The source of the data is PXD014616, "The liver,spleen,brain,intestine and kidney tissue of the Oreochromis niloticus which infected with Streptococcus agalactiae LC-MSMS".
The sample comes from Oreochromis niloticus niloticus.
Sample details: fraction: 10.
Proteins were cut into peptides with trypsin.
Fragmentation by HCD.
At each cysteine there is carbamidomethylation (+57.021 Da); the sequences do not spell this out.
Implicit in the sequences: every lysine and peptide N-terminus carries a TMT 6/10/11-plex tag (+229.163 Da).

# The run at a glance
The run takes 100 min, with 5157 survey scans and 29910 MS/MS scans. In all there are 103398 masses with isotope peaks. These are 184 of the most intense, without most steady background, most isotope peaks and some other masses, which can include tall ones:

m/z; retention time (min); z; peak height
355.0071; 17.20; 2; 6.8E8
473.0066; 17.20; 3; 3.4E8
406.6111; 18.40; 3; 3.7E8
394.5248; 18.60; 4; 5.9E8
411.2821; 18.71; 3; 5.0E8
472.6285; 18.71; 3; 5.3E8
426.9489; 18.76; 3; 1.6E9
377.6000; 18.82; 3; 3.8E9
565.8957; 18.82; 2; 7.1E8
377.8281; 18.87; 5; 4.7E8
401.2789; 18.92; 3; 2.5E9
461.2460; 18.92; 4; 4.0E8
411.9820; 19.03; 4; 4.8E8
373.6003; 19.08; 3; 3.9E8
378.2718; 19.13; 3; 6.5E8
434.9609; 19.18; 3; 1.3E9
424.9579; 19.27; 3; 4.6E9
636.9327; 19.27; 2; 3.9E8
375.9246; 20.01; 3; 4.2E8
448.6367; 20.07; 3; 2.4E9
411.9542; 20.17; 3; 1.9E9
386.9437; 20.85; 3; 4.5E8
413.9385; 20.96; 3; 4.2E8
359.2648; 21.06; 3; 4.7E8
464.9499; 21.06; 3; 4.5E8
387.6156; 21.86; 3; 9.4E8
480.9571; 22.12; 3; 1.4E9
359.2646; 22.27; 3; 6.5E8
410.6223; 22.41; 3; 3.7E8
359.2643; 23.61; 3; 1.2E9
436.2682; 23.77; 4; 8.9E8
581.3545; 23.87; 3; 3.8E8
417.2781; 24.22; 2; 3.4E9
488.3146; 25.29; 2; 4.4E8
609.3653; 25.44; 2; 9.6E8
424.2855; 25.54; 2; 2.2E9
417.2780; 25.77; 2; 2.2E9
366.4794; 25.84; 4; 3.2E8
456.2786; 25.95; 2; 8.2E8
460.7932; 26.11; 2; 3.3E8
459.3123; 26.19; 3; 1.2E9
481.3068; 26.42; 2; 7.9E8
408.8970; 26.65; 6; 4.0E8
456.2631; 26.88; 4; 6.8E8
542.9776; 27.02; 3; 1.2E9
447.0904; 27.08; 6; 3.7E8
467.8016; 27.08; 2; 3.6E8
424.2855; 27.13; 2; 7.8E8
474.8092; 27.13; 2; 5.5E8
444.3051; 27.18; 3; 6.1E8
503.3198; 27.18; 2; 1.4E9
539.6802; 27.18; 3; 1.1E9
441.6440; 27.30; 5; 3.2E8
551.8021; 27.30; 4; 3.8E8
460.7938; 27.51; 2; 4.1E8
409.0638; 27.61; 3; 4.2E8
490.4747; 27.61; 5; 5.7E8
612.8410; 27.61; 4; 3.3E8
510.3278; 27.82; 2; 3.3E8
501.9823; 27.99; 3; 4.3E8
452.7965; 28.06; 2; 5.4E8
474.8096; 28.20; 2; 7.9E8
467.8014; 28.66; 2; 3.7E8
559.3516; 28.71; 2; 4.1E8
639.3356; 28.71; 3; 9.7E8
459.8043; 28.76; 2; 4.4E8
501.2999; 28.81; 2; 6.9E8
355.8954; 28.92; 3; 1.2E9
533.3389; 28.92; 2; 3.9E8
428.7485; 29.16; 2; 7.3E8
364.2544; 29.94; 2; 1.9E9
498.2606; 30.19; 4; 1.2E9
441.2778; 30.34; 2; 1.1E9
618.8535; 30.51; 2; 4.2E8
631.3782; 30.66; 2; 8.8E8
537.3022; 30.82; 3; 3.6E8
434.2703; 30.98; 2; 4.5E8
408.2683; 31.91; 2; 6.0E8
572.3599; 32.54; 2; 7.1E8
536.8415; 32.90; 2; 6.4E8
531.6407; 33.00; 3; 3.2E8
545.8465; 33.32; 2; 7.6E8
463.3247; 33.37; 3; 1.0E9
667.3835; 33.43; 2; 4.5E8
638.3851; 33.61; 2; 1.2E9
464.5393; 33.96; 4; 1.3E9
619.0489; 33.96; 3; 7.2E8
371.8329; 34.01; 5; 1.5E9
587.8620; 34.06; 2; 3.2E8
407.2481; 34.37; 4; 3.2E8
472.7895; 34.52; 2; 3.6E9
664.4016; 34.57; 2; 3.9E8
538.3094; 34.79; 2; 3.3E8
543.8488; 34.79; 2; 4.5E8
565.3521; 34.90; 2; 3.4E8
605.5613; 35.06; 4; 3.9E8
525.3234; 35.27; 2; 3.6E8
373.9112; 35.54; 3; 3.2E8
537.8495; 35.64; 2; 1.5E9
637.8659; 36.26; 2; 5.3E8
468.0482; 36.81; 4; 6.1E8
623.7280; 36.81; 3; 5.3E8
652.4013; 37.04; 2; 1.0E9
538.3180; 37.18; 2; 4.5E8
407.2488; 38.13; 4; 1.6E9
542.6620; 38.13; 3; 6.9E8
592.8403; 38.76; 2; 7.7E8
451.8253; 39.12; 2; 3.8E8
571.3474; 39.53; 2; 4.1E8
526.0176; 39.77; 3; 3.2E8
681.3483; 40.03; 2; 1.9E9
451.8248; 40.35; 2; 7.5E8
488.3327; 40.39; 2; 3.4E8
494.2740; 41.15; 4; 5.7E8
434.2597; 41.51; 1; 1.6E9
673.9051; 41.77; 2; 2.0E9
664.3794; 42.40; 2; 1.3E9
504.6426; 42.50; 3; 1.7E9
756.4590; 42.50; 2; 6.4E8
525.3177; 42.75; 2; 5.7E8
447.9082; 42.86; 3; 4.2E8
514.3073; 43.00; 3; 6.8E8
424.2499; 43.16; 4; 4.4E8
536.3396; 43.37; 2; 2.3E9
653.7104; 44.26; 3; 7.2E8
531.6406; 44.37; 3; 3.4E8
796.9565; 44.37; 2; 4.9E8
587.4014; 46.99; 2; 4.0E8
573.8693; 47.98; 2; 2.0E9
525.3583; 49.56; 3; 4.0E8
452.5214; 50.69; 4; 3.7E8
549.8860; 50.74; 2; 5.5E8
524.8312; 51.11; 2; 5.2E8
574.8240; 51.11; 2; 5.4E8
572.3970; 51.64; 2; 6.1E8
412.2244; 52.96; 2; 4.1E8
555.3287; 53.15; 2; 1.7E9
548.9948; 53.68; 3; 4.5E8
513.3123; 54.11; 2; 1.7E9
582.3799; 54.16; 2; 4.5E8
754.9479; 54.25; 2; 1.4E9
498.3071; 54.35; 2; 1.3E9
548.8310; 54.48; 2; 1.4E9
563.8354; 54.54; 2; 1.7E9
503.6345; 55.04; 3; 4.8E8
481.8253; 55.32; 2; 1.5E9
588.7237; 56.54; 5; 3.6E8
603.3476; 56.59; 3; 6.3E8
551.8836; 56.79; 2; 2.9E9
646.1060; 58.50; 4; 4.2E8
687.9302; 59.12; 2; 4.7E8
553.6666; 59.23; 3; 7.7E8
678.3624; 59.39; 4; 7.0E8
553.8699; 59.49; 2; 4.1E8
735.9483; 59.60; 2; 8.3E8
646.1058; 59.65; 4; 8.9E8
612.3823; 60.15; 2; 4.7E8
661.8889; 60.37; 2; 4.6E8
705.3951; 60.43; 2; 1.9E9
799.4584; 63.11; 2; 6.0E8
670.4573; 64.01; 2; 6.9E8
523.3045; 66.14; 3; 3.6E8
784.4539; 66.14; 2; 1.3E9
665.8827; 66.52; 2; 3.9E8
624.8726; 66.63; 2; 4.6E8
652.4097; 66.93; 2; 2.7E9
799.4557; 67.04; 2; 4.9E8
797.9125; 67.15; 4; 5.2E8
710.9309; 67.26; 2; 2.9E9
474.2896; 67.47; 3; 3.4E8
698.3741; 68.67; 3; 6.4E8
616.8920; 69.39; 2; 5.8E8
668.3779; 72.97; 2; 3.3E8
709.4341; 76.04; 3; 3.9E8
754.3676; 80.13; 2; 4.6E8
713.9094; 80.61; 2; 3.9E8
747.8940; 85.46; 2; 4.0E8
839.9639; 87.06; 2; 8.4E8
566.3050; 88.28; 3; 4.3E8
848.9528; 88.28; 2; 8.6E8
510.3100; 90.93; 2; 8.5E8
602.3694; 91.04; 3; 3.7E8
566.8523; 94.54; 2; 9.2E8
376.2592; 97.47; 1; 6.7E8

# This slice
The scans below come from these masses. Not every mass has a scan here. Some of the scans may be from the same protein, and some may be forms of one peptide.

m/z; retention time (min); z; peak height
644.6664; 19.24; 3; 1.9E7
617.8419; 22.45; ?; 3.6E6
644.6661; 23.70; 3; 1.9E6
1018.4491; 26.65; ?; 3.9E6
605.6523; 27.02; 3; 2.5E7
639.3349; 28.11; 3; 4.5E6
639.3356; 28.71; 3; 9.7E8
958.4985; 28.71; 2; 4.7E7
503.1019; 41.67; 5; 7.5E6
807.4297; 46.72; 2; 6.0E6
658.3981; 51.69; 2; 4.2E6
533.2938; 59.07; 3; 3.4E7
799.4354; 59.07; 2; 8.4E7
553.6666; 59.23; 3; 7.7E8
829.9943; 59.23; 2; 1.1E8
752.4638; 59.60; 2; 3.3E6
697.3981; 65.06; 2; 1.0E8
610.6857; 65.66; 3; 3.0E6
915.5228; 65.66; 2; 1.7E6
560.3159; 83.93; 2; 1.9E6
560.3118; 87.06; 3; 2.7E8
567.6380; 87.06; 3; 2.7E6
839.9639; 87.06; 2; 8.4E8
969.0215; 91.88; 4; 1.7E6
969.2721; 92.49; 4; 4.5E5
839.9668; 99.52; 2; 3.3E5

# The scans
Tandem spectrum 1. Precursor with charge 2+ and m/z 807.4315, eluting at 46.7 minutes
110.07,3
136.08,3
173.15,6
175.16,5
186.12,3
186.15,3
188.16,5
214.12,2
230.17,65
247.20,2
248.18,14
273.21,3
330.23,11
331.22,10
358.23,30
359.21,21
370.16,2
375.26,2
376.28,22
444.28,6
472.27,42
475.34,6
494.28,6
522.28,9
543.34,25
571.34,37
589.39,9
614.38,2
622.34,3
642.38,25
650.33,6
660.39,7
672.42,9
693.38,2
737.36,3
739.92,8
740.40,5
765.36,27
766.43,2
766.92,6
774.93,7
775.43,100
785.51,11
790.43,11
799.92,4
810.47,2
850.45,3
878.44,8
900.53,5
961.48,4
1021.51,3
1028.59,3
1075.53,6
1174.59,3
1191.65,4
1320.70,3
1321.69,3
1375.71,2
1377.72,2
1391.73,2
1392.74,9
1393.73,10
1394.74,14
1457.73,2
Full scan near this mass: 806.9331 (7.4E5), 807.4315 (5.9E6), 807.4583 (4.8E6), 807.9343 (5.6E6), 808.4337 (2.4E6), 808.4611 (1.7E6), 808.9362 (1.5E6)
Peak assignments:
- 376.28: y1
- 475.34: y2
- 589.39: y3
- 359.21: b1
- 522.28: b2
- 650.33: b3
- 765.36: b4
- 878.44: b5
- 672.42: y4-CH4SO
- 785.51: y5-CH4SO
- 900.53: y6-CH4SO
- 1028.59: y7-CH4SO
- 1191.65: y8-CH4SO
- 961.48: b6-CH4SO
- 1075.53: b7-CH4SO
- 1174.59: b8-CH4SO
- 331.22: a1
- 494.28: a2
- 622.34: a3
- 737.36: a4
- 850.45: a5
- 775.43: precursor-CH4SO++
- 136.08: Y immonium
- 230.17: whole tag
Putative peptide: EYQDLM(ox)NVK, secure, 99%
Protein: Keratin 8 (krt8, I3JRI8) (or a close relative)

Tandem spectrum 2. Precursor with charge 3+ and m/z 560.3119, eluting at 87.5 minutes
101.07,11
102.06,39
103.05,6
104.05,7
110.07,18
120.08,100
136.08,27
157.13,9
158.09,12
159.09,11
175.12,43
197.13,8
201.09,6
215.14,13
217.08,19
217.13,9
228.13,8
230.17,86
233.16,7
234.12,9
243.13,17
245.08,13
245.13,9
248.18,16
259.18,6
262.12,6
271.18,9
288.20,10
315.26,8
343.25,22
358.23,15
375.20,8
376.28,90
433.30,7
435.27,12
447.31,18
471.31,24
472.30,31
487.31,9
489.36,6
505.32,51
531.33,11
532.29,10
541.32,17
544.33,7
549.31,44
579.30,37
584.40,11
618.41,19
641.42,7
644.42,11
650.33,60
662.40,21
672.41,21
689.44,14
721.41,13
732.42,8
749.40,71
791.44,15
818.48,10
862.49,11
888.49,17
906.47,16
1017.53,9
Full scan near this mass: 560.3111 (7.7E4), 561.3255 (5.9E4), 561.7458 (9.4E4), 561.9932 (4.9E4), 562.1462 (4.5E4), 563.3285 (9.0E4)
Peak assignments:
- 175.12: y1
- 288.20: y2
- 435.27: y3
- 549.31: y4
- 662.40: y5
- 791.44: y6
- 906.47: y7
- 343.25: b1
- 472.30: b2
- 672.41: b4
- 888.49: b6
- 1017.53: b7
- 158.09: y1-NH3
- 271.18: y2-NH3
- 532.29: y4-NH3
- 541.32: b3-H2O
- 315.26: a1
- 531.33: a3
- 644.42: a4
- 375.20: int. INF
- 102.06: E immonium
- 120.08: F immonium
- 230.17: whole tag
Putative peptide: LESLTDEINFLR, secure, 99%
Protein: Keratin 8 (krt8, I3JRI8) (or a close relative)

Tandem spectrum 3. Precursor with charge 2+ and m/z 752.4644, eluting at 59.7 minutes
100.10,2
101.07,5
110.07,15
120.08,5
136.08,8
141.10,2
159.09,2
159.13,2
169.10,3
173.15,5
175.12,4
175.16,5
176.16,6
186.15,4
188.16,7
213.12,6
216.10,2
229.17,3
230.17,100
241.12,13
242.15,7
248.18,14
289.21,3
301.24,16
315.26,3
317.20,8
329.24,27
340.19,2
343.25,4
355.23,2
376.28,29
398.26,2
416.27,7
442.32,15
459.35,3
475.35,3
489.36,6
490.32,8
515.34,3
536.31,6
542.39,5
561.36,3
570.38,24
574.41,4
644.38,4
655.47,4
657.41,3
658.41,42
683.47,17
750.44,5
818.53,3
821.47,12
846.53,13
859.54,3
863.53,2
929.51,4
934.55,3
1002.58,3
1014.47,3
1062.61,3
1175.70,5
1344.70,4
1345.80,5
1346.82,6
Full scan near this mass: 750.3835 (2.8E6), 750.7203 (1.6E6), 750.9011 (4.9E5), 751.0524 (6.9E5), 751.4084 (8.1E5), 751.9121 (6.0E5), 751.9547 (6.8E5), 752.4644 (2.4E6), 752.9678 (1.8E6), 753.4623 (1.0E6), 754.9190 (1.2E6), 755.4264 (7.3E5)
Peak assignments:
- 376.28: y1
- 490.32: y2
- 561.36: y3
- 658.41: y4
- 821.47: y5
- 934.55: y6
- 1062.61: y7
- 1175.70: y8
- 329.24: b1
- 442.32: b2
- 570.38: b3
- 683.47: b4
- 846.53: b5
- 301.24: a1
- 542.39: a3
- 655.47: a4
- 818.53: a5
- 141.10: int. PA-CO
- 169.10: int. PA
- 242.15: int. LQ
- 355.23: int. LQL
- 101.07: Q immonium
- 136.08: Y immonium
- 230.17: whole tag
Putative peptide: VLQLYPANK, secure, 99%
Protein: peptidylprolyl isomerase (FKBP4, I3KCV2)

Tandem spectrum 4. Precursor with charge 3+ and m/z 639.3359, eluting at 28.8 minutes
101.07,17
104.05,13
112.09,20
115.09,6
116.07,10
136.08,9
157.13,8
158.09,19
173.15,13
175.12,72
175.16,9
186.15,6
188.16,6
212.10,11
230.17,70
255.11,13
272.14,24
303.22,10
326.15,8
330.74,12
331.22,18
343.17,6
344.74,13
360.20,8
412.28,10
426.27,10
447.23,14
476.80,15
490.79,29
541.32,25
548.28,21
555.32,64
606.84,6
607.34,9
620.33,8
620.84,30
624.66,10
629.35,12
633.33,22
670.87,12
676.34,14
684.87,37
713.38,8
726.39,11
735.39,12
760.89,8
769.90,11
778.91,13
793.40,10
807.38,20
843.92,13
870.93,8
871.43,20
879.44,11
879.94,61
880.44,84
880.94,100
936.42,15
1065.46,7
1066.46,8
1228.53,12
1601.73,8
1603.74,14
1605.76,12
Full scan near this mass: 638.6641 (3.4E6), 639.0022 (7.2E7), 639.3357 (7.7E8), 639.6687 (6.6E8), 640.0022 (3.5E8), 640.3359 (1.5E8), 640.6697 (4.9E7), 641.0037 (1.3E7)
Peak assignments:
- 175.12: y1
- 360.20: y3
- 447.23: y4
- 548.28: y5
- 676.34: y6
- 807.38: y7
- 936.42: y8
- 1065.46: y9
- 1228.53: y10
- 793.40: y11++
- 331.22: b1
- 344.74: b2++
- 426.27: b3++
- 490.79: b4++
- 555.32: b5++
- 620.84: b6++
- 684.87: b7++
- 735.39: b8++
- 778.91: b9++
- 158.09: y1-NH3
- 272.14: y2-NH3
- 343.17: y3-NH3
- 726.39: b8-H2O++
- 769.90: b9-H2O++
- 303.22: a1
- 633.33: precursor-H2O+++
- 101.07: Q immonium
- 104.05: M immonium
- 112.09: R-NH3 immonium
- 136.08: Y immonium
- 230.17: whole tag
- 1066.46: y9 M+1
Putative peptide: TKYEEMQTSANR, secure, 99%
Protein: Keratin 8 (krt8, I3JRI8) (or a close relative)

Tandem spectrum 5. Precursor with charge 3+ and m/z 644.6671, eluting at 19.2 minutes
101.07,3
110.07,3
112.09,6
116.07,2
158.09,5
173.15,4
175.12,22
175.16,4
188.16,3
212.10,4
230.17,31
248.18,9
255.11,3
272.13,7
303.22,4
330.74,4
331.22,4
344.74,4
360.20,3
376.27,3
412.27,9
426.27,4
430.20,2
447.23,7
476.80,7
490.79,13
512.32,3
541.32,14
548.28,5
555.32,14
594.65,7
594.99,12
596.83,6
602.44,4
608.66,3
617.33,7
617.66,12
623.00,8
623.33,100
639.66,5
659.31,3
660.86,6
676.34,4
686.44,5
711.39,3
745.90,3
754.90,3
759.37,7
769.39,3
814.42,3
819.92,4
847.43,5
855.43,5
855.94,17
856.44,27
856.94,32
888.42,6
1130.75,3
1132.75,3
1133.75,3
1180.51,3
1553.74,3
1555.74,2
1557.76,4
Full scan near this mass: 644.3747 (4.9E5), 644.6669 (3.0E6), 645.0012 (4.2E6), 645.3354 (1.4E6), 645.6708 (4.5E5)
Relative to scan 4, the neutral mass is about 15.99 Da heavier. The peaks in common include that scan's b3++, b4++, b5++, y1, y3, y4, y5 and y6.
Peak assignments:
- 175.12: y1
- 360.20: y3
- 447.23: y4
- 548.28: y5
- 676.34: y6
- 331.22: b1
- 344.74: b2++
- 426.27: b3++
- 490.79: b4++
- 555.32: b5++
- 158.09: y1-NH3
- 272.13: y2-NH3
- 430.20: y4-NH3
- 659.31: y6-NH3
- 759.37: y7-CH4SO
- 1180.51: y10-CH4SO
- 303.22: a1
- 623.33: precursor-CH4SO+++
- 101.07: Q immonium
- 112.09: R-NH3 immonium
- 230.17: whole tag
Putative peptide: TKYEEM(ox)QTSANR, secure, 99%
Protein: Keratin 8 (krt8, I3JRI8) (or a close relative)

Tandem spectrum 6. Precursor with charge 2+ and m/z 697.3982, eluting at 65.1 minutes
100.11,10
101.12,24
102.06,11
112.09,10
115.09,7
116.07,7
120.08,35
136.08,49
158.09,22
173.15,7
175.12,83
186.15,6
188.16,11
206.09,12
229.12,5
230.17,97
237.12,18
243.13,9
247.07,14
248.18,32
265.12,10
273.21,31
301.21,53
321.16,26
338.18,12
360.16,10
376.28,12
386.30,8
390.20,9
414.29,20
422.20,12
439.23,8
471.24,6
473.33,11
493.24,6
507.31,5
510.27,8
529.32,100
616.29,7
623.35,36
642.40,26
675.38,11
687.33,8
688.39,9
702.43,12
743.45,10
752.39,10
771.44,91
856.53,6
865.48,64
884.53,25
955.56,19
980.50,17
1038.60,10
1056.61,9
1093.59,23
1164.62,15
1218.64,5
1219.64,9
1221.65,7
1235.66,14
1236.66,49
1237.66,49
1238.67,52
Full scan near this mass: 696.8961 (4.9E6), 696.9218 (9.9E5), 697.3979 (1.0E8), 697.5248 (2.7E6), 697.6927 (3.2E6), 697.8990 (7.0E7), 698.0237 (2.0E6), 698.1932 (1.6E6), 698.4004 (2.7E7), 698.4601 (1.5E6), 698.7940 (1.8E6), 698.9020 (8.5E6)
Peak assignments:
- 175.12: y1
- 338.18: y2
- 439.23: y3
- 510.27: y4
- 623.35: y5
- 752.39: y6
- 865.48: y7
- 980.50: y8
- 1093.59: y9
- 301.21: b1
- 414.29: b2
- 529.32: b3
- 642.40: b4
- 771.44: b5
- 884.53: b6
- 955.56: b7
- 1056.61: b8
- 158.09: y1-NH3
- 321.16: y2-NH3
- 422.20: y3-NH3
- 493.24: y4-NH3
- 1038.60: b8-H2O
- 273.21: a1
- 386.30: a2
- 743.45: a5
- 856.53: a6
- 688.39: precursor-H2O++
- 229.12: int. LD
- 237.12: int. TY-CO
- 243.13: int. IE
- 265.12: int. TY
- 471.24: int. LDIE
- 102.06: E immonium
- 112.09: R-NH3 immonium
- 136.08: Y immonium
- 230.17: whole tag
Putative peptide: ALDIEIATYR, favoured, 80%; else ALDLEIATYR, outside chance, 20%
These differ only by I and L, which have the same mass.
Protein: Keratin 8 (krt8, I3JRI8) (or a close relative)

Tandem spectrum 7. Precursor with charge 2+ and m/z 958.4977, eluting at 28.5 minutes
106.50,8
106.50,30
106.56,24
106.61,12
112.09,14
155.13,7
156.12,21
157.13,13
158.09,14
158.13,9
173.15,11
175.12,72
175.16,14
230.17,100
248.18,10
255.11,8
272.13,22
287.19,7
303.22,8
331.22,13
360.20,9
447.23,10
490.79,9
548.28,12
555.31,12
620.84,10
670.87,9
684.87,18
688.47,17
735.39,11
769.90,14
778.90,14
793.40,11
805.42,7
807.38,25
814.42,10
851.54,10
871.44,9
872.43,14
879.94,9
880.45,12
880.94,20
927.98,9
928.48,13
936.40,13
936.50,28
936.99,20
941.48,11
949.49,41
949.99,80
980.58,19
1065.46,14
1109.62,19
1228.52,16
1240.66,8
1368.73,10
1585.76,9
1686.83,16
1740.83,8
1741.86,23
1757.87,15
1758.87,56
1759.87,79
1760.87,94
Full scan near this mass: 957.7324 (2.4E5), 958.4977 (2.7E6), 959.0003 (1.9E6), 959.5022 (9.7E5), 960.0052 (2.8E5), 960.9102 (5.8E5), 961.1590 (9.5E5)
Same neutral mass as scan 4, at another charge and at about the same time. Recurring here: scan 4's y1, y3, y4, y5, y7, y9, y10 and y11++.
Peak assignments:
- 175.12: y1
- 360.20: y3
- 447.23: y4
- 548.28: y5
- 807.38: y7
- 1065.46: y9
- 1228.52: y10
- 793.40: y11++
- 331.22: b1
- 688.47: b2
- 851.54: b3
- 980.58: b4
- 1109.62: b5
- 1240.66: b6
- 620.84: b6++
- 1368.73: b7
- 684.87: b7++
- 735.39: b8++
- 778.90: b9++
- 814.42: b10++
- 871.44: b11++
- 158.09: y1-NH3
- 272.13: y2-NH3
- 769.90: b9-H2O++
- 805.42: b10-H2O++
- 303.22: a1
- 949.49: precursor-H2O++
- 949.99: precursor-NH3++
- 112.09: R-NH3 immonium
- 230.17: whole tag
Putative peptide: TKYEEMQTSANR, secure, 99%
Protein: Keratin 8 (krt8, I3JRI8) (or a close relative)

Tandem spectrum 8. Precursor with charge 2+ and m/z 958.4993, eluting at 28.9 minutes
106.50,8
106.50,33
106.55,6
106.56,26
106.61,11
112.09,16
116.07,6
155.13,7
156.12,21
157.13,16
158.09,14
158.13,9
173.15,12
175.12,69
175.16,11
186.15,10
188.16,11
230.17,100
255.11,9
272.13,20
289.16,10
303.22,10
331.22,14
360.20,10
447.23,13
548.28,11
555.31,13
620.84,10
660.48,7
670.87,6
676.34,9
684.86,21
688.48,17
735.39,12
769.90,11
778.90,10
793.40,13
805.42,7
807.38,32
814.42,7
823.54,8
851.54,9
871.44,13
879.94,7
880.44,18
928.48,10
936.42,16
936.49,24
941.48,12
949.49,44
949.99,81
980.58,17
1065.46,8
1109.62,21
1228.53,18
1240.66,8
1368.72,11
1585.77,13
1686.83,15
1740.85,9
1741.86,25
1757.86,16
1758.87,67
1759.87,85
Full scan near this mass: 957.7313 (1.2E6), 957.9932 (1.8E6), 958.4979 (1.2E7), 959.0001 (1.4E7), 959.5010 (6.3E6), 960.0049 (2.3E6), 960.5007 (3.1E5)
Same neutral mass as scan 4, in a different charge state and at about the same time. Recurring here: that scan's y4, y5, y6, y7, y8, y9, y10 and y11++.
Peak assignments:
- 175.12: y1
- 289.16: y2
- 360.20: y3
- 447.23: y4
- 548.28: y5
- 676.34: y6
- 807.38: y7
- 936.42: y8
- 1065.46: y9
- 1228.53: y10
- 1585.77: y11
- 793.40: y11++
- 331.22: b1
- 688.48: b2
- 851.54: b3
- 980.58: b4
- 1109.62: b5
- 1240.66: b6
- 620.84: b6++
- 1368.72: b7
- 684.86: b7++
- 735.39: b8++
- 778.90: b9++
- 814.42: b10++
- 871.44: b11++
- 158.09: y1-NH3
- 272.13: y2-NH3
- 769.90: b9-H2O++
- 805.42: b10-H2O++
- 303.22: a1
- 660.48: a2
- 823.54: a3
- 949.49: precursor-H2O++
- 949.99: precursor-NH3++
- 112.09: R-NH3 immonium
- 230.17: whole tag
Putative peptide: TKYEEMQTSANR, secure, 99%
Protein: Keratin 8 (krt8, I3JRI8) (or a close relative)

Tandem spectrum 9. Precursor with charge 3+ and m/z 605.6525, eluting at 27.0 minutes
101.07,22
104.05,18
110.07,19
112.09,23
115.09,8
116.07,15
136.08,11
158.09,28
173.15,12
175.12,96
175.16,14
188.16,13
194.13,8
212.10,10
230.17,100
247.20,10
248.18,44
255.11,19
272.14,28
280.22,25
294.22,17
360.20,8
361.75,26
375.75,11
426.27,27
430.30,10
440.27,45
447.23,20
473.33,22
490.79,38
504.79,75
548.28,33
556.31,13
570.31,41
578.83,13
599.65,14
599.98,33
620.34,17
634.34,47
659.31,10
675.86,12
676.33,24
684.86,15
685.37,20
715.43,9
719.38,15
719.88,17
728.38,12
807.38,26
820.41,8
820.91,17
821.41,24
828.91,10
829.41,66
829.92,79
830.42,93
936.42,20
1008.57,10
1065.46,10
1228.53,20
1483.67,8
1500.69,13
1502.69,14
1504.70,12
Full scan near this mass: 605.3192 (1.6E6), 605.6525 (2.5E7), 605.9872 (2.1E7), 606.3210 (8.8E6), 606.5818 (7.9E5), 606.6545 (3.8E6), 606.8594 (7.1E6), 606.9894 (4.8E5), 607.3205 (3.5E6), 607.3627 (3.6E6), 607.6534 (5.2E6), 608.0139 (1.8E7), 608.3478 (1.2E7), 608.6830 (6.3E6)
Relative to scan 7, the neutral mass is about 101.05 Da lighter. Recurring here: scan 7's y1, y3, y4, y5, y7, y9 and y10. Shifted by that mass, divided by the ion's charge: scan 7's b5 to 1008.57 (b4 here), b6++ to 570.31 (b5++ here), b7++ to 634.34 (b6++ here), b8++ to 684.86 (b7++ here), b9++ to 728.38 (b8++ here).
Peak assignments:
- 175.12: y1
- 360.20: y3
- 447.23: y4
- 548.28: y5
- 676.33: y6
- 807.38: y7
- 936.42: y8
- 1065.46: y9
- 1228.53: y10
- 294.22: b1++
- 375.75: b2++
- 440.27: b3++
- 1008.57: b4
- 504.79: b4++
- 570.31: b5++
- 634.34: b6++
- 684.86: b7++
- 728.38: b8++
- 158.09: y1-NH3
- 272.14: y2-NH3
- 659.31: y6-NH3
- 675.86: b7-H2O++
- 719.38: b8-H2O++
- 599.65: precursor-H2O+++
- 599.98: precursor-NH3+++
- 101.07: Q immonium
- 104.05: M immonium
- 112.09: R-NH3 immonium
- 136.08: Y immonium
- 230.17: whole tag
- 685.37: b7++ M+1
- 719.88: b8-H2O++ M+1
Putative peptide: KYEEMQTSANR, secure, 99%
Protein: Keratin 8 (krt8, I3JRI8) (or a close relative)

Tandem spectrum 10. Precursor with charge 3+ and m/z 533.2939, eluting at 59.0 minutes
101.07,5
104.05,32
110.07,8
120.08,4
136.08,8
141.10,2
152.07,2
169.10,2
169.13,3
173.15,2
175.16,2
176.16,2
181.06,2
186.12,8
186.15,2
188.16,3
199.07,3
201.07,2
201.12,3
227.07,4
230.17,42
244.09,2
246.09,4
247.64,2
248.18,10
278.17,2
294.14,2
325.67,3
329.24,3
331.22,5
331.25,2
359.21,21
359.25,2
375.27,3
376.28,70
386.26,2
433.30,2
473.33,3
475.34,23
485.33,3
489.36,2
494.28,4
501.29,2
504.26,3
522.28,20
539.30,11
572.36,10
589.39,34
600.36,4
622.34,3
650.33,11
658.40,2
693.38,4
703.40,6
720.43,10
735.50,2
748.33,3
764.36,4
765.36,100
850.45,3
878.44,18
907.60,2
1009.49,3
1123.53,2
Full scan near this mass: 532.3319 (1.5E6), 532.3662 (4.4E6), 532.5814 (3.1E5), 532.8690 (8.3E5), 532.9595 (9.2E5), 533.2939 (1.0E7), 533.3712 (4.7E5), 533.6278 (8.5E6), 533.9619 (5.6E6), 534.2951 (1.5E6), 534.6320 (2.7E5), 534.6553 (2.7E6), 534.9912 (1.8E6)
Compared with scan 1, the neutral mass is about 15.99 Da lighter. The peaks in common include scan 1's b1, b2, b3, b4, b5, y1, y2 and y3.
Peak assignments:
- 376.28: y1
- 475.34: y2
- 589.39: y3
- 720.43: y4
- 359.21: b1
- 522.28: b2
- 650.33: b3
- 765.36: b4
- 878.44: b5
- 1009.49: b6
- 1123.53: b7
- 359.25: y1-NH3
- 572.36: y3-NH3
- 703.40: y4-NH3
- 504.26: b2-H2O
- 748.33: b4-NH3
- 331.22: a1
- 494.28: a2
- 622.34: a3
- 850.45: a5
- 244.09: int. QD
- 246.09: int. MN
- 101.07: Q immonium
- 104.05: M immonium
- 136.08: Y immonium
- 230.17: whole tag
Putative peptide: EYQDLMNVK, secure, 99%
Protein: Keratin 8 (krt8, I3JRI8) (or a close relative)

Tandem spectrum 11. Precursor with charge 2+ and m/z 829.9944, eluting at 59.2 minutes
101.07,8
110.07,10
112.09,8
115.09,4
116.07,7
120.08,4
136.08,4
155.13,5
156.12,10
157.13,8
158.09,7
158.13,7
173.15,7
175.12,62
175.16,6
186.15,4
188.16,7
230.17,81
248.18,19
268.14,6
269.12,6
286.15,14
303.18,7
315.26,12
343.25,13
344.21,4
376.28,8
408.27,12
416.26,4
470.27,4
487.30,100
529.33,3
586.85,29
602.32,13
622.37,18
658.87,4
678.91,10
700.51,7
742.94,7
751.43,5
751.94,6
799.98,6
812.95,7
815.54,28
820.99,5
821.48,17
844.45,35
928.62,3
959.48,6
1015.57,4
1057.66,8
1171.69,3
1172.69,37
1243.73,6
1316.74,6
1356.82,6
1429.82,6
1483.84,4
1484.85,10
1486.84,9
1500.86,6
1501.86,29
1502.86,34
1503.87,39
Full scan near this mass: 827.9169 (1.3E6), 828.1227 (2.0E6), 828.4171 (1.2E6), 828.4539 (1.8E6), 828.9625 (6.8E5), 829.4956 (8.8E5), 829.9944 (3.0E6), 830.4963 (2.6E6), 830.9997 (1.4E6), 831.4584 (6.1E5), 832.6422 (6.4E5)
Peak assignments:
- 175.12: y1
- 303.18: y2
- 416.26: y3
- 487.30: y4
- 602.32: y5
- 844.45: y7
- 959.48: y8
- 1316.74: y9
- 658.87: y9++
- 343.25: b1
- 700.51: b2
- 815.54: b3
- 928.62: b4
- 1057.66: b5
- 529.33: b5++
- 1172.69: b6
- 586.85: b6++
- 1243.73: b7
- 622.37: b7++
- 1356.82: b8
- 678.91: b8++
- 742.94: b9++
- 158.09: y1-NH3
- 286.15: y2-NH3
- 470.27: y4-NH3
- 315.26: a1
- 820.99: precursor-H2O++
- 821.48: precursor-NH3++
- 101.07: Q immonium
- 112.09: R-NH3 immonium
- 230.17: whole tag
Putative peptide: IKDLEDALQR, secure, 99%
Protein: Keratin 8 (krt8, I3JRI8) (or a close relative)

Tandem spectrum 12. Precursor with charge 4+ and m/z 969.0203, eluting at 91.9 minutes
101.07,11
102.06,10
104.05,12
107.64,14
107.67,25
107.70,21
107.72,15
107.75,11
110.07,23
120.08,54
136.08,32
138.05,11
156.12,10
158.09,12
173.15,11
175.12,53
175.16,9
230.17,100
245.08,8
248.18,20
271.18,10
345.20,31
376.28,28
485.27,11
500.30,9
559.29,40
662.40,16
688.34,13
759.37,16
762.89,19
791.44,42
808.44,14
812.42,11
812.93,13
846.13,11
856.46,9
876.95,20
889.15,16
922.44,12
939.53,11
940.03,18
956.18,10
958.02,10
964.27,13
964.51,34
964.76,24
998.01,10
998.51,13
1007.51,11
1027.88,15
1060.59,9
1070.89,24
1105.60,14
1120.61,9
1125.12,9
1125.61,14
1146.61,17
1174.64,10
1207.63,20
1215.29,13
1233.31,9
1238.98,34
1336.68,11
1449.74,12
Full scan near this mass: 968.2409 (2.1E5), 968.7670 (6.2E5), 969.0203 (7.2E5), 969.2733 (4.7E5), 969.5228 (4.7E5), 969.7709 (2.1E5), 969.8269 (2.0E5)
Peak assignments:
- 175.12: y1
- 662.40: y5
- 791.44: y6
- 1007.51: y8
- 1120.61: y9
- 1207.63: y10
- 1336.68: y11
- 939.53: y14++
- 1060.59: y16++
- 1125.12: y17++
- 1174.64: y18++
- 345.20: b1
- 559.29: b3
- 688.34: b4
- 759.37: b5
- 922.44: b6
- 762.89: b9++
- 812.42: b10++
- 876.95: b11++
- 998.01: b13++
- 808.44: b15+++
- 846.13: b16+++
- 889.15: b17+++
- 1027.88: b21+++
- 1070.89: b22+++
- 1146.61: b24+++
- 1233.31: b26+++
- 158.09: y1-NH3
- 271.18: y2-NH3
- 964.27: precursor-H2O++++
- 964.51: precursor-NH3++++
- 245.08: int. DE
- 102.06: E immonium
- 104.05: M immonium
- 120.08: F immonium
- 136.08: Y immonium
- 230.17: whole tag
- 812.93: b10++ M+1
- 940.03: y14++ M+1
- 964.76: precursor-NH3++++ M+1
- 998.51: b13++ M+1
- 1125.61: y17++ M+1
Putative peptide: DVDEAYMNKVELEAKLESLTDEINFLR isolated at M+1, secure, 99%
Protein: Keratin 8 (krt8, I3JRI8) (or a close relative)

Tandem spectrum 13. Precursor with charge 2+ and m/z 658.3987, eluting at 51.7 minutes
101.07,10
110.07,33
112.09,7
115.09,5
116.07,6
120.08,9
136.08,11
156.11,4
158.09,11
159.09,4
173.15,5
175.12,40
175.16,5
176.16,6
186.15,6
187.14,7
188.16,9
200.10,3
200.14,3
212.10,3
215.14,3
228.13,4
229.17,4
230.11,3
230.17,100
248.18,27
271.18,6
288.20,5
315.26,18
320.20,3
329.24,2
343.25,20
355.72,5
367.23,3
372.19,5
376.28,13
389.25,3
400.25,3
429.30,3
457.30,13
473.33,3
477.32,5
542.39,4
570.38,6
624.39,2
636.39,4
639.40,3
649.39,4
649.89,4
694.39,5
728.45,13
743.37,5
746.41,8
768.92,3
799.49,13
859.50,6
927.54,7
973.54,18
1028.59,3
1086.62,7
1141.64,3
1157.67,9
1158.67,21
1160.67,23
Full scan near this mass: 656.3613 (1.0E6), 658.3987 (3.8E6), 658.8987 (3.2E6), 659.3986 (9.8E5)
Peak assignments:
- 175.12: y1
- 288.20: y2
- 389.25: y3
- 746.41: y7
- 859.50: y8
- 973.54: y9
- 343.25: b1
- 457.30: b2
- 570.38: b3
- 728.45: b5
- 799.49: b6
- 927.54: b7
- 1028.59: b8
- 158.09: y1-NH3
- 271.18: y2-NH3
- 639.40: b4-H2O
- 315.26: a1
- 429.30: a2
- 542.39: a3
- 649.39: precursor-H2O++
- 649.89: precursor-NH3++
- 212.10: int. SAA-H2O
- 230.11: int. SAA
- 372.19: int. AAQT
- 101.07: Q immonium
- 112.09: R-NH3 immonium
- 230.17: whole tag
Putative peptide: INLSAAQTLR, secure, 99%
Protein: Programmed cell death 10b (PDCD10, A0A669DG95)

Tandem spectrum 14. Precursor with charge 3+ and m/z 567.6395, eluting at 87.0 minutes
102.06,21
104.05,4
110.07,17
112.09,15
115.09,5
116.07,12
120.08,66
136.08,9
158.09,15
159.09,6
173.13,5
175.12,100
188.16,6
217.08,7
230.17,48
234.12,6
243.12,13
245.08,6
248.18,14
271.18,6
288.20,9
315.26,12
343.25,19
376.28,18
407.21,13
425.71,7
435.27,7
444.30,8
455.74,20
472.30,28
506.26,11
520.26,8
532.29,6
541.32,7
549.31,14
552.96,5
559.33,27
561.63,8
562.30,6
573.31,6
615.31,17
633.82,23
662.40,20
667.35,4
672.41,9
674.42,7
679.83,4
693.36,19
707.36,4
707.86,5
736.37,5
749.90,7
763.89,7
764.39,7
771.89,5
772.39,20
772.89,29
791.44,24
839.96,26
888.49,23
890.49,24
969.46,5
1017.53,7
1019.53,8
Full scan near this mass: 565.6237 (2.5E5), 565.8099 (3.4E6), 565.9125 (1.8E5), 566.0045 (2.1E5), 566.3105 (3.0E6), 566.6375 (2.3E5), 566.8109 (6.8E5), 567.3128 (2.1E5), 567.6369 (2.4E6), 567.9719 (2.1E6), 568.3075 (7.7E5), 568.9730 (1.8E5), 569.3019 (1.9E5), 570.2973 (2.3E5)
Relative to scan 2, this peptide measures about 21.98 Da heavier. The peaks in common include scan 2's b2, b4, y1, y2, y3, y4, y5 and y6.
Peak assignments:
- 175.12: y1
- 288.20: y2
- 435.27: y3
- 549.31: y4
- 662.40: y5
- 791.44: y6
- 615.31: y10++
- 679.83: y11++
- 343.25: b1
- 472.30: b2
- 559.33: b3
- 672.41: b4
- 158.09: y1-NH3
- 271.18: y2-NH3
- 532.29: y4-NH3
- 541.32: b3-H2O
- 315.26: a1
- 444.30: a2
- 561.63: precursor-H2O+++
- 217.08: int. ES
- 102.06: E immonium
- 112.09: R-NH3 immonium
- 120.08: F immonium
- 230.17: whole tag
Putative peptide: LESLTDEINFLR with a sodium ion in place of a proton (+21.982 Da) (unlocalised), probable, 90%
Protein: Keratin 8 (krt8, I3JRI8) (or a close relative)

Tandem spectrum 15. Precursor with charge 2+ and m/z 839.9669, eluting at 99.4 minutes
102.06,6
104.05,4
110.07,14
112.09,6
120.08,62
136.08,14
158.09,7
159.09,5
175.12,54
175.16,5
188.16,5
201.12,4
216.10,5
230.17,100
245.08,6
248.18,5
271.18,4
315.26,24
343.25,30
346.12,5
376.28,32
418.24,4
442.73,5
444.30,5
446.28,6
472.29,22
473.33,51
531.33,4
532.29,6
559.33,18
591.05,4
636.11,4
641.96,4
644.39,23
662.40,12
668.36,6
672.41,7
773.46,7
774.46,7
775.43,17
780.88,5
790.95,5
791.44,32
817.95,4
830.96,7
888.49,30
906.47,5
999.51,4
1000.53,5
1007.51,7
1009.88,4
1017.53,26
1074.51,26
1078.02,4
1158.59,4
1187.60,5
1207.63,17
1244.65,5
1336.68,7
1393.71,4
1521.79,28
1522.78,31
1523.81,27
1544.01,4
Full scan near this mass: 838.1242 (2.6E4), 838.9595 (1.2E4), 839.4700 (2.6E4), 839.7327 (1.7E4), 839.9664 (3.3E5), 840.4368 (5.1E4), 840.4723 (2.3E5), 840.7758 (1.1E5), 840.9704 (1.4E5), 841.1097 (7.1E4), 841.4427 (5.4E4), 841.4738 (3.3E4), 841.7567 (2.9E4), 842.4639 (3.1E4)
Same neutral mass as scan 2, at another charge, but 12 min later. The peaks in common include that scan's b2, b4, b6, b7, y1, y5, y6 and y7.
Peak assignments:
- 175.12: y1
- 662.40: y5
- 791.44: y6
- 906.47: y7
- 1007.51: y8
- 1207.63: y10
- 1336.68: y11
- 343.25: b1
- 472.29: b2
- 559.33: b3
- 672.41: b4
- 773.46: b5
- 888.49: b6
- 1017.53: b7
- 1244.65: b9
- 158.09: y1-NH3
- 271.18: y2-NH3
- 418.24: y3-NH3
- 532.29: y4-NH3
- 315.26: a1
- 444.30: a2
- 531.33: a3
- 830.96: precursor-H2O++
- 201.12: int. SL
- 245.08: int. DE
- 346.12: int. TDE
- 102.06: E immonium
- 112.09: R-NH3 immonium
- 120.08: F immonium
- 230.17: whole tag
Putative peptide: LESLTDEINFLR, secure, 99%
Protein: Keratin 8 (krt8, I3JRI8) (or a close relative)

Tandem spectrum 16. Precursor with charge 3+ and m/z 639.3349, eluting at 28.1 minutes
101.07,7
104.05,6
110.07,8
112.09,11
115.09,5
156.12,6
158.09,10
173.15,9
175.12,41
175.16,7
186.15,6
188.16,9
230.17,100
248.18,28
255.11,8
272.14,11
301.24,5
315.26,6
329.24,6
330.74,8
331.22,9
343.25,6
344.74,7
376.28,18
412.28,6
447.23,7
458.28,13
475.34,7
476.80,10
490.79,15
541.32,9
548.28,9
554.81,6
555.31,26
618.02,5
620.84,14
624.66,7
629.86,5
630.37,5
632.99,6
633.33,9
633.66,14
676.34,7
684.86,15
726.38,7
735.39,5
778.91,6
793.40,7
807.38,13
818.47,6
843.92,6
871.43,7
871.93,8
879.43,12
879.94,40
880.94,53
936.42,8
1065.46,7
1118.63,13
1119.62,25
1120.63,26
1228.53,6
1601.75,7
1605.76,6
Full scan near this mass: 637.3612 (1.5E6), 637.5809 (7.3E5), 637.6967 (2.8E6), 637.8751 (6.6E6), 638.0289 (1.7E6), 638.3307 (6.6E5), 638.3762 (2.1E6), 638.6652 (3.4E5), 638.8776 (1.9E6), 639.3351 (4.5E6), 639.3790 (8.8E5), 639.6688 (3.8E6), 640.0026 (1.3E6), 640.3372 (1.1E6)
Same neutral mass as scan 8, at another charge. Shared peaks include scan 8's y4, y5, y6, y7, y8, y9, y10 and y11++.
Peak assignments:
- 175.12: y1
- 447.23: y4
- 548.28: y5
- 676.34: y6
- 807.38: y7
- 936.42: y8
- 1065.46: y9
- 1228.53: y10
- 793.40: y11++
- 331.22: b1
- 344.74: b2++
- 490.79: b4++
- 555.31: b5++
- 620.84: b6++
- 684.86: b7++
- 735.39: b8++
- 778.91: b9++
- 158.09: y1-NH3
- 272.14: y2-NH3
- 726.38: b8-H2O++
- 633.33: precursor-H2O+++
- 633.66: precursor-NH3+++
- 101.07: Q immonium
- 104.05: M immonium
- 112.09: R-NH3 immonium
- 230.17: whole tag
Putative peptide: TKYEEMQTSANR, secure, 99%
Protein: Keratin 8 (krt8, I3JRI8) (or a close relative)

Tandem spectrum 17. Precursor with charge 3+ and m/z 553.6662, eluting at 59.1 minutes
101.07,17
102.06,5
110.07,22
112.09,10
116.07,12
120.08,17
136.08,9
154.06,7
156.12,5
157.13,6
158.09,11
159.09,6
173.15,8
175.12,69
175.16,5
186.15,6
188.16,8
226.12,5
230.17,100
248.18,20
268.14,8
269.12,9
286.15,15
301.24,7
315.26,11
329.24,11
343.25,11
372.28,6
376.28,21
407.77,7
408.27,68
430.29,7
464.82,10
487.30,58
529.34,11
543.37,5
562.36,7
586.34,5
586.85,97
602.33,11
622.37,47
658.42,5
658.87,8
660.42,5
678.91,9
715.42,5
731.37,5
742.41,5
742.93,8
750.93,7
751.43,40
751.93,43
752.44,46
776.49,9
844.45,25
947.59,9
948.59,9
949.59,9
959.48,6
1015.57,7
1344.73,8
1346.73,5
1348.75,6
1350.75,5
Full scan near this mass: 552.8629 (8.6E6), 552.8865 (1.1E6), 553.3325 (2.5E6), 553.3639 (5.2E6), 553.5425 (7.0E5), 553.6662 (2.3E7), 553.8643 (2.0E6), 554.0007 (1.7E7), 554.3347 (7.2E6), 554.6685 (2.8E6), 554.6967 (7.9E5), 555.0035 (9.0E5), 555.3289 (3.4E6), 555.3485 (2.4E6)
The same neutral mass as scan 11, at another charge and at about the same time. Shared peaks include that scan's b7++, b8++, y1, y4, y5, y7, y8 and y9++.
Peak assignments:
- 175.12: y1
- 487.30: y4
- 602.33: y5
- 731.37: y6
- 844.45: y7
- 959.48: y8
- 658.87: y9++
- 343.25: b1
- 408.27: b3++
- 464.82: b4++
- 529.34: b5++
- 586.85: b6++
- 622.37: b7++
- 678.91: b8++
- 158.09: y1-NH3
- 286.15: y2-NH3
- 315.26: a1
- 715.42: int. KDLE
- 101.07: Q immonium
- 102.06: E immonium
- 112.09: R-NH3 immonium
- 230.17: whole tag
Putative peptide: IKDLEDALQR, secure, 99%
Protein: Keratin 8 (krt8, I3JRI8) (or a close relative)

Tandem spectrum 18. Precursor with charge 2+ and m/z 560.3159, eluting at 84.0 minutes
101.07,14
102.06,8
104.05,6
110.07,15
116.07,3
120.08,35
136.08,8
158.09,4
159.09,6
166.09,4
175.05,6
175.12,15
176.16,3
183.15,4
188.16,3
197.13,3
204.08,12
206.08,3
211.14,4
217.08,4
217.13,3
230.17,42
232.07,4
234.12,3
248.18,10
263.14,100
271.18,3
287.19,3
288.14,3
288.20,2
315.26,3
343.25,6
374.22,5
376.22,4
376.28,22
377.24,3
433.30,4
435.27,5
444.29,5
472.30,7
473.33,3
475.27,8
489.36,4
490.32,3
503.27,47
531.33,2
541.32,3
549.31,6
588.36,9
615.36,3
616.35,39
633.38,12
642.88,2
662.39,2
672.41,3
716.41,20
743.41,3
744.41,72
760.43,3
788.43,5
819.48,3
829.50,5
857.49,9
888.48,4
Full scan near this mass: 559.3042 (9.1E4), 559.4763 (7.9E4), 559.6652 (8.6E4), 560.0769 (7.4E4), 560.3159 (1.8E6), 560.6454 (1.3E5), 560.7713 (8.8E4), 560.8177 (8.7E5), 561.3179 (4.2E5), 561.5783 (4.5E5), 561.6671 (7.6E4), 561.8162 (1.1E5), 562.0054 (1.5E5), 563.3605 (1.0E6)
Peak assignments:
- 166.09: y1
- 263.14: y2
- 376.22: y3
- 287.19: b1
- 374.22: b2
- 503.27: b3
- 616.35: b4
- 744.41: b5
- 857.49: b6
- 475.27: a3
- 588.36: a4
- 716.41: a5
- 829.50: a6
- 183.15: int. LP-CO
- 211.14: int. LP
- 217.08: int. SE
- 101.07: Q immonium
- 102.06: E immonium
- 120.08: F immonium
- 230.17: whole tag
Putative peptide: GSELQLPF, secure, 99%
Protein: Pre-mRNA-processing-splicing factor 8 (PRPF8, I3JN21)

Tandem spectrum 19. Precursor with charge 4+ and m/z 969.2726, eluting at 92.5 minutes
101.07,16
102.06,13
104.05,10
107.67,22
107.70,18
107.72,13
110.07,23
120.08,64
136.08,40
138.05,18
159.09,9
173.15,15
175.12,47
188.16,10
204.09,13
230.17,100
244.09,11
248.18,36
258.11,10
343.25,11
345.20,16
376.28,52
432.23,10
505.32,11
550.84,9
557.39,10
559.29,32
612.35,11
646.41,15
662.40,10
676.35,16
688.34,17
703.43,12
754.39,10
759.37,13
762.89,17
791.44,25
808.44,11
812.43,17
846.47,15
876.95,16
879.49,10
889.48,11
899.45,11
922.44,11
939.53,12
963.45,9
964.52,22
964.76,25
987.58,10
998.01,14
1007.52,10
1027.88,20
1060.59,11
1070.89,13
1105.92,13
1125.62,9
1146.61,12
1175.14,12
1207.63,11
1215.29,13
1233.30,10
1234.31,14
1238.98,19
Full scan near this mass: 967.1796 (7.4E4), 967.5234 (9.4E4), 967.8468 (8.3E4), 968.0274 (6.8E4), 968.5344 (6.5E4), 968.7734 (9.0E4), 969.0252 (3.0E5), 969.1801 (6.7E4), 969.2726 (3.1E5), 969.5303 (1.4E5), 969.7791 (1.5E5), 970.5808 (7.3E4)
Peak assignments:
- 175.12: y1
- 662.40: y5
- 791.44: y6
- 1007.52: y8
- 1207.63: y10
- 939.53: y14++
- 1060.59: y16++
- 345.20: b1
- 559.29: b3
- 688.34: b4
- 759.37: b5
- 922.44: b6
- 762.89: b9++
- 812.43: b10++
- 876.95: b11++
- 998.01: b13++
- 808.44: b15+++
- 1027.88: b21+++
- 1070.89: b22+++
- 1146.61: b24+++
- 964.52: precursor-NH3++++
- 102.06: E immonium
- 104.05: M immonium
- 120.08: F immonium
- 136.08: Y immonium
- 230.17: whole tag
- 964.76: precursor-NH3++++ M+1
Putative peptide: DVDEAYMNKVELEAKLESLTDEINFLR isolated at M+2, secure, 99%
Protein: Keratin 8 (krt8, I3JRI8) (or a close relative)

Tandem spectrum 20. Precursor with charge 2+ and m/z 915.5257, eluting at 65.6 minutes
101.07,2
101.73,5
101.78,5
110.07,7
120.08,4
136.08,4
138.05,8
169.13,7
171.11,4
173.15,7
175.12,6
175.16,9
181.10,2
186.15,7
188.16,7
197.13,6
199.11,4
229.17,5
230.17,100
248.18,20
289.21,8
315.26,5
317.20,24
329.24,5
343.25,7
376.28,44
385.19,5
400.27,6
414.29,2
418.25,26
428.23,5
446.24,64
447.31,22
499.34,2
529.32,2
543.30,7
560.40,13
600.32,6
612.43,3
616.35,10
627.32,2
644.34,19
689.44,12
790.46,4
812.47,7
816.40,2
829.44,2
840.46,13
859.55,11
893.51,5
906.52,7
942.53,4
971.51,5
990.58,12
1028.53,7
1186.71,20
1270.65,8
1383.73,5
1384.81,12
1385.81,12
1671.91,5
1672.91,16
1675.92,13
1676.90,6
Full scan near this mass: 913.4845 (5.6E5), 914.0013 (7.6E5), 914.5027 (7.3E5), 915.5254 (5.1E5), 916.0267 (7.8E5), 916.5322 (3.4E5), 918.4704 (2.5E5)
Peak assignments:
- 376.28: y1
- 447.31: y2
- 560.40: y3
- 689.44: y4
- 859.55: y6
- 990.58: y7
- 1186.71: y9
- 1384.81: y11
- 317.20: b1
- 446.24: b2
- 543.30: b3
- 644.34: b4
- 840.46: b6
- 971.51: b7
- 1028.53: b8
- 1270.65: b10
- 1383.73: b11
- 428.23: b2-H2O
- 289.21: a1
- 418.25: a2
- 616.35: a4
- 812.47: a6
- 906.52: precursor-H2O++
- 169.13: int. PV-CO
- 171.11: int. GI
- 181.10: int. PT-H2O
- 197.13: int. PV
- 199.11: int. PT
- 385.19: int. PVMG
- 627.32: int. PVMGIE
- 230.17: whole tag
- 1385.81: y11 M+1
Putative peptide: SEPTPVMGIELAK, secure, 99%
Protein: Regulator of chromosome condensation 1 (RCC1, I3JI30)

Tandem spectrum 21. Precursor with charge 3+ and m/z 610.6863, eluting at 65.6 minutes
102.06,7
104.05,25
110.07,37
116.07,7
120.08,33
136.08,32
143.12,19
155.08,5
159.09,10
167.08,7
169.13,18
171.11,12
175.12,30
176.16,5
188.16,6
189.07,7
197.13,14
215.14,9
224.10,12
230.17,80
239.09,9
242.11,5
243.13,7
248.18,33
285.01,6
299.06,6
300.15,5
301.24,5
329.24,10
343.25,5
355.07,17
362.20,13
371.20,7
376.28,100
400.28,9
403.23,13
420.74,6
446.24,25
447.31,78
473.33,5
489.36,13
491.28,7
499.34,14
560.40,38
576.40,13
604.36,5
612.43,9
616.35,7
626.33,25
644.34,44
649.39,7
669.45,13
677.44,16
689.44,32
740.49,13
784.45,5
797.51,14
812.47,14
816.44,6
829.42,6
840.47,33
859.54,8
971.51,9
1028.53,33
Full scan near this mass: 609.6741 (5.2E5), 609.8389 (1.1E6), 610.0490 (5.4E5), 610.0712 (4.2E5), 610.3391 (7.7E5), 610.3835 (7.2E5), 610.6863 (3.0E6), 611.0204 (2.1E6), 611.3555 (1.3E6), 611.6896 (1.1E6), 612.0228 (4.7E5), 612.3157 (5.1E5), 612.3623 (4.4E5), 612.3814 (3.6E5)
The same neutral mass as scan 20, at another charge and at about the same time. The peaks in common include scan 20's b6, b7, b8, y1, y2, y3, y4 and y6.
Peak assignments:
- 376.28: y1
- 447.31: y2
- 560.40: y3
- 689.44: y4
- 859.54: y6
- 446.24: b2
- 644.34: b4
- 840.47: b6
- 971.51: b7
- 1028.53: b8
- 626.33: b4-H2O
- 616.35: a4
- 812.47: a6
- 300.15: int. GIE
- 102.06: E immonium
- 104.05: M immonium
- 230.17: whole tag
Putative peptide: SEPTPVMGIELAK, secure, 99%
Protein: Regulator of chromosome condensation 1 (RCC1, I3JI30)

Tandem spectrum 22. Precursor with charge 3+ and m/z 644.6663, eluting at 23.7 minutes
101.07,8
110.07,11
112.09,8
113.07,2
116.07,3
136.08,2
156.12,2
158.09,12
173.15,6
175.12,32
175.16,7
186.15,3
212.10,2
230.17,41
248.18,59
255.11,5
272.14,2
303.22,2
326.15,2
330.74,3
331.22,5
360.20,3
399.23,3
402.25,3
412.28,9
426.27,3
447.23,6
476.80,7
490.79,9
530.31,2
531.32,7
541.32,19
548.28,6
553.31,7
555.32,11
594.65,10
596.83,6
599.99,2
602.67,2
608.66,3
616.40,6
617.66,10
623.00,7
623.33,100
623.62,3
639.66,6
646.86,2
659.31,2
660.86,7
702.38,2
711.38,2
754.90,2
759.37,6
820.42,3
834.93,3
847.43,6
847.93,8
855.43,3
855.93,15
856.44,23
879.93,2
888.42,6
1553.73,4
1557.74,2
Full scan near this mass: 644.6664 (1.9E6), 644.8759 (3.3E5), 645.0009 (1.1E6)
The same precursor as scan 5, but 5 min later. Recurring here: scan 5's b1, b3++, b4++, b5++, y1, y3, y4 and y5.
Peak assignments:
- 175.12: y1
- 360.20: y3
- 447.23: y4
- 548.28: y5
- 331.22: b1
- 426.27: b3++
- 490.79: b4++
- 555.32: b5++
- 158.09: y1-NH3
- 272.14: y2-NH3
- 659.31: y6-NH3
- 759.37: y7-CH4SO
- 303.22: a1
- 623.33: precursor-CH4SO+++
- 101.07: Q immonium
- 112.09: R-NH3 immonium
- 136.08: Y immonium
- 230.17: whole tag
Putative peptide: TKYEEM(ox)QTSANR, secure, 99%
Protein: Keratin 8 (krt8, I3JRI8) (or a close relative)

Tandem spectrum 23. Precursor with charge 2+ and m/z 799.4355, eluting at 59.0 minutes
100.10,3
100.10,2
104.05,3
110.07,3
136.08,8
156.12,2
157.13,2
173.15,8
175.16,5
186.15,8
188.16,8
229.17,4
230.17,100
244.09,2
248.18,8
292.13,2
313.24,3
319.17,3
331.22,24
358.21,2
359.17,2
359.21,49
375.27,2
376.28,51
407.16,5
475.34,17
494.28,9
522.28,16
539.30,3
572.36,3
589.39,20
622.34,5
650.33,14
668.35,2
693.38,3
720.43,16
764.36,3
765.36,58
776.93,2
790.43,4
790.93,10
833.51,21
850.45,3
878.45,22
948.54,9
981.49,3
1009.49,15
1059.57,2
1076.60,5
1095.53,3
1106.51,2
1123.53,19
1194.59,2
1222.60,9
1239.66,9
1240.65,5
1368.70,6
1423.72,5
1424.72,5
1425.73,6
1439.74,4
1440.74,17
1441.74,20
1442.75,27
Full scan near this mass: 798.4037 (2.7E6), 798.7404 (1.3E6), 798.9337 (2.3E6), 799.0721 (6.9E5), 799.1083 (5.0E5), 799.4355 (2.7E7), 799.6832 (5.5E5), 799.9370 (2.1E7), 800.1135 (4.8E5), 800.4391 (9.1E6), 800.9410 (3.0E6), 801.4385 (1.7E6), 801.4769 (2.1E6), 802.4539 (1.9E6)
Same neutral mass as scan 10, in a different charge state and at about the same time. Shared peaks include scan 10's b4, b5, b6, b7, y1, y2, y3 and y4.
Peak assignments:
- 376.28: y1
- 475.34: y2
- 589.39: y3
- 720.43: y4
- 833.51: y5
- 948.54: y6
- 1076.60: y7
- 1239.66: y8
- 359.21: b1
- 522.28: b2
- 650.33: b3
- 765.36: b4
- 878.45: b5
- 1009.49: b6
- 1123.53: b7
- 1222.60: b8
- 572.36: y3-NH3
- 1059.57: y7-NH3
- 1106.51: b7-NH3
- 331.22: a1
- 494.28: a2
- 622.34: a3
- 850.45: a5
- 981.49: a6
- 1095.53: a7
- 790.43: precursor-H2O++
- 790.93: precursor-NH3++
- 244.09: int. QD
- 292.13: int. YQ
- 359.17: int. LMN
- 407.16: int. YQD
- 104.05: M immonium
- 136.08: Y immonium
- 230.17: whole tag
Putative peptide: EYQDLMNVK, secure, 99%
Protein: Keratin 8 (krt8, I3JRI8) (or a close relative)

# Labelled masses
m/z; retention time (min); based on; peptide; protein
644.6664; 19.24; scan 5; TKYEEM(ox)QTSANR; krt8 (or a close relative)
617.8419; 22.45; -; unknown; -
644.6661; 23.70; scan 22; TKYEEM(ox)QTSANR; krt8 (or a close relative)
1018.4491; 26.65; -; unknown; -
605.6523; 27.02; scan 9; KYEEMQTSANR; krt8 (or a close relative)
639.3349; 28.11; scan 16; TKYEEMQTSANR; krt8 (or a close relative)
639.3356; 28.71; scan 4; TKYEEMQTSANR; krt8 (or a close relative)
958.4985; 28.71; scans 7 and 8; TKYEEMQTSANR; krt8 (or a close relative)
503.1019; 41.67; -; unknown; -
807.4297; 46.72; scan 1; EYQDLM(ox)NVK; krt8 (or a close relative)
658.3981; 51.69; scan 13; INLSAAQTLR; PDCD10
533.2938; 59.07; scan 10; EYQDLMNVK; krt8 (or a close relative)
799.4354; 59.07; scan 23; EYQDLMNVK; krt8 (or a close relative)
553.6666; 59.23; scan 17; IKDLEDALQR; krt8 (or a close relative)
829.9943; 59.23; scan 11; IKDLEDALQR; krt8 (or a close relative)
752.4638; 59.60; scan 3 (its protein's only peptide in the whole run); VLQLYPANK; FKBP4 (rests on one peptide)
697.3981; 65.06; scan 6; ALDIEIATYR (I or L uncertain); krt8 (or a close relative)
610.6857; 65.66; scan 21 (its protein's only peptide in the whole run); SEPTPVMGIELAK; RCC1 (rests on one peptide)
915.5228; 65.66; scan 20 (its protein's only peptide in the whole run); SEPTPVMGIELAK; RCC1 (rests on one peptide)
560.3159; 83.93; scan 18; GSELQLPF; PRPF8
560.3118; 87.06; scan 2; LESLTDEINFLR; krt8 (or a close relative)
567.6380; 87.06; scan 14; LESLTDEINFLR, carrying a sodium ion in place of a proton (+21.982 Da) at an undetermined site; krt8 (or a close relative)
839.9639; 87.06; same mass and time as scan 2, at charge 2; LESLTDEINFLR; krt8 (or a close relative)
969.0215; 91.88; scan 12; DVDEAYMNKVELEAKLESLTDEINFLR isolated at M+1; krt8 (or a close relative)
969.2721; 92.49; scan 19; DVDEAYMNKVELEAKLESLTDEINFLR isolated at M+2; krt8 (or a close relative)
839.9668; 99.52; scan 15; LESLTDEINFLR; krt8 (or a close relative)

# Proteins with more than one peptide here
- Scans 1, 2, 4, 5, 6, 7, 8, 9, 10, 11, 12, 14, 15, 16, 17, 19, 22 and 23: 7 peptides of Keratin 8 (krt8, I3JRI8). These scans cover residues 220-246, 305-316, 374-383, 394-402 and 404-413 of its 520 residues.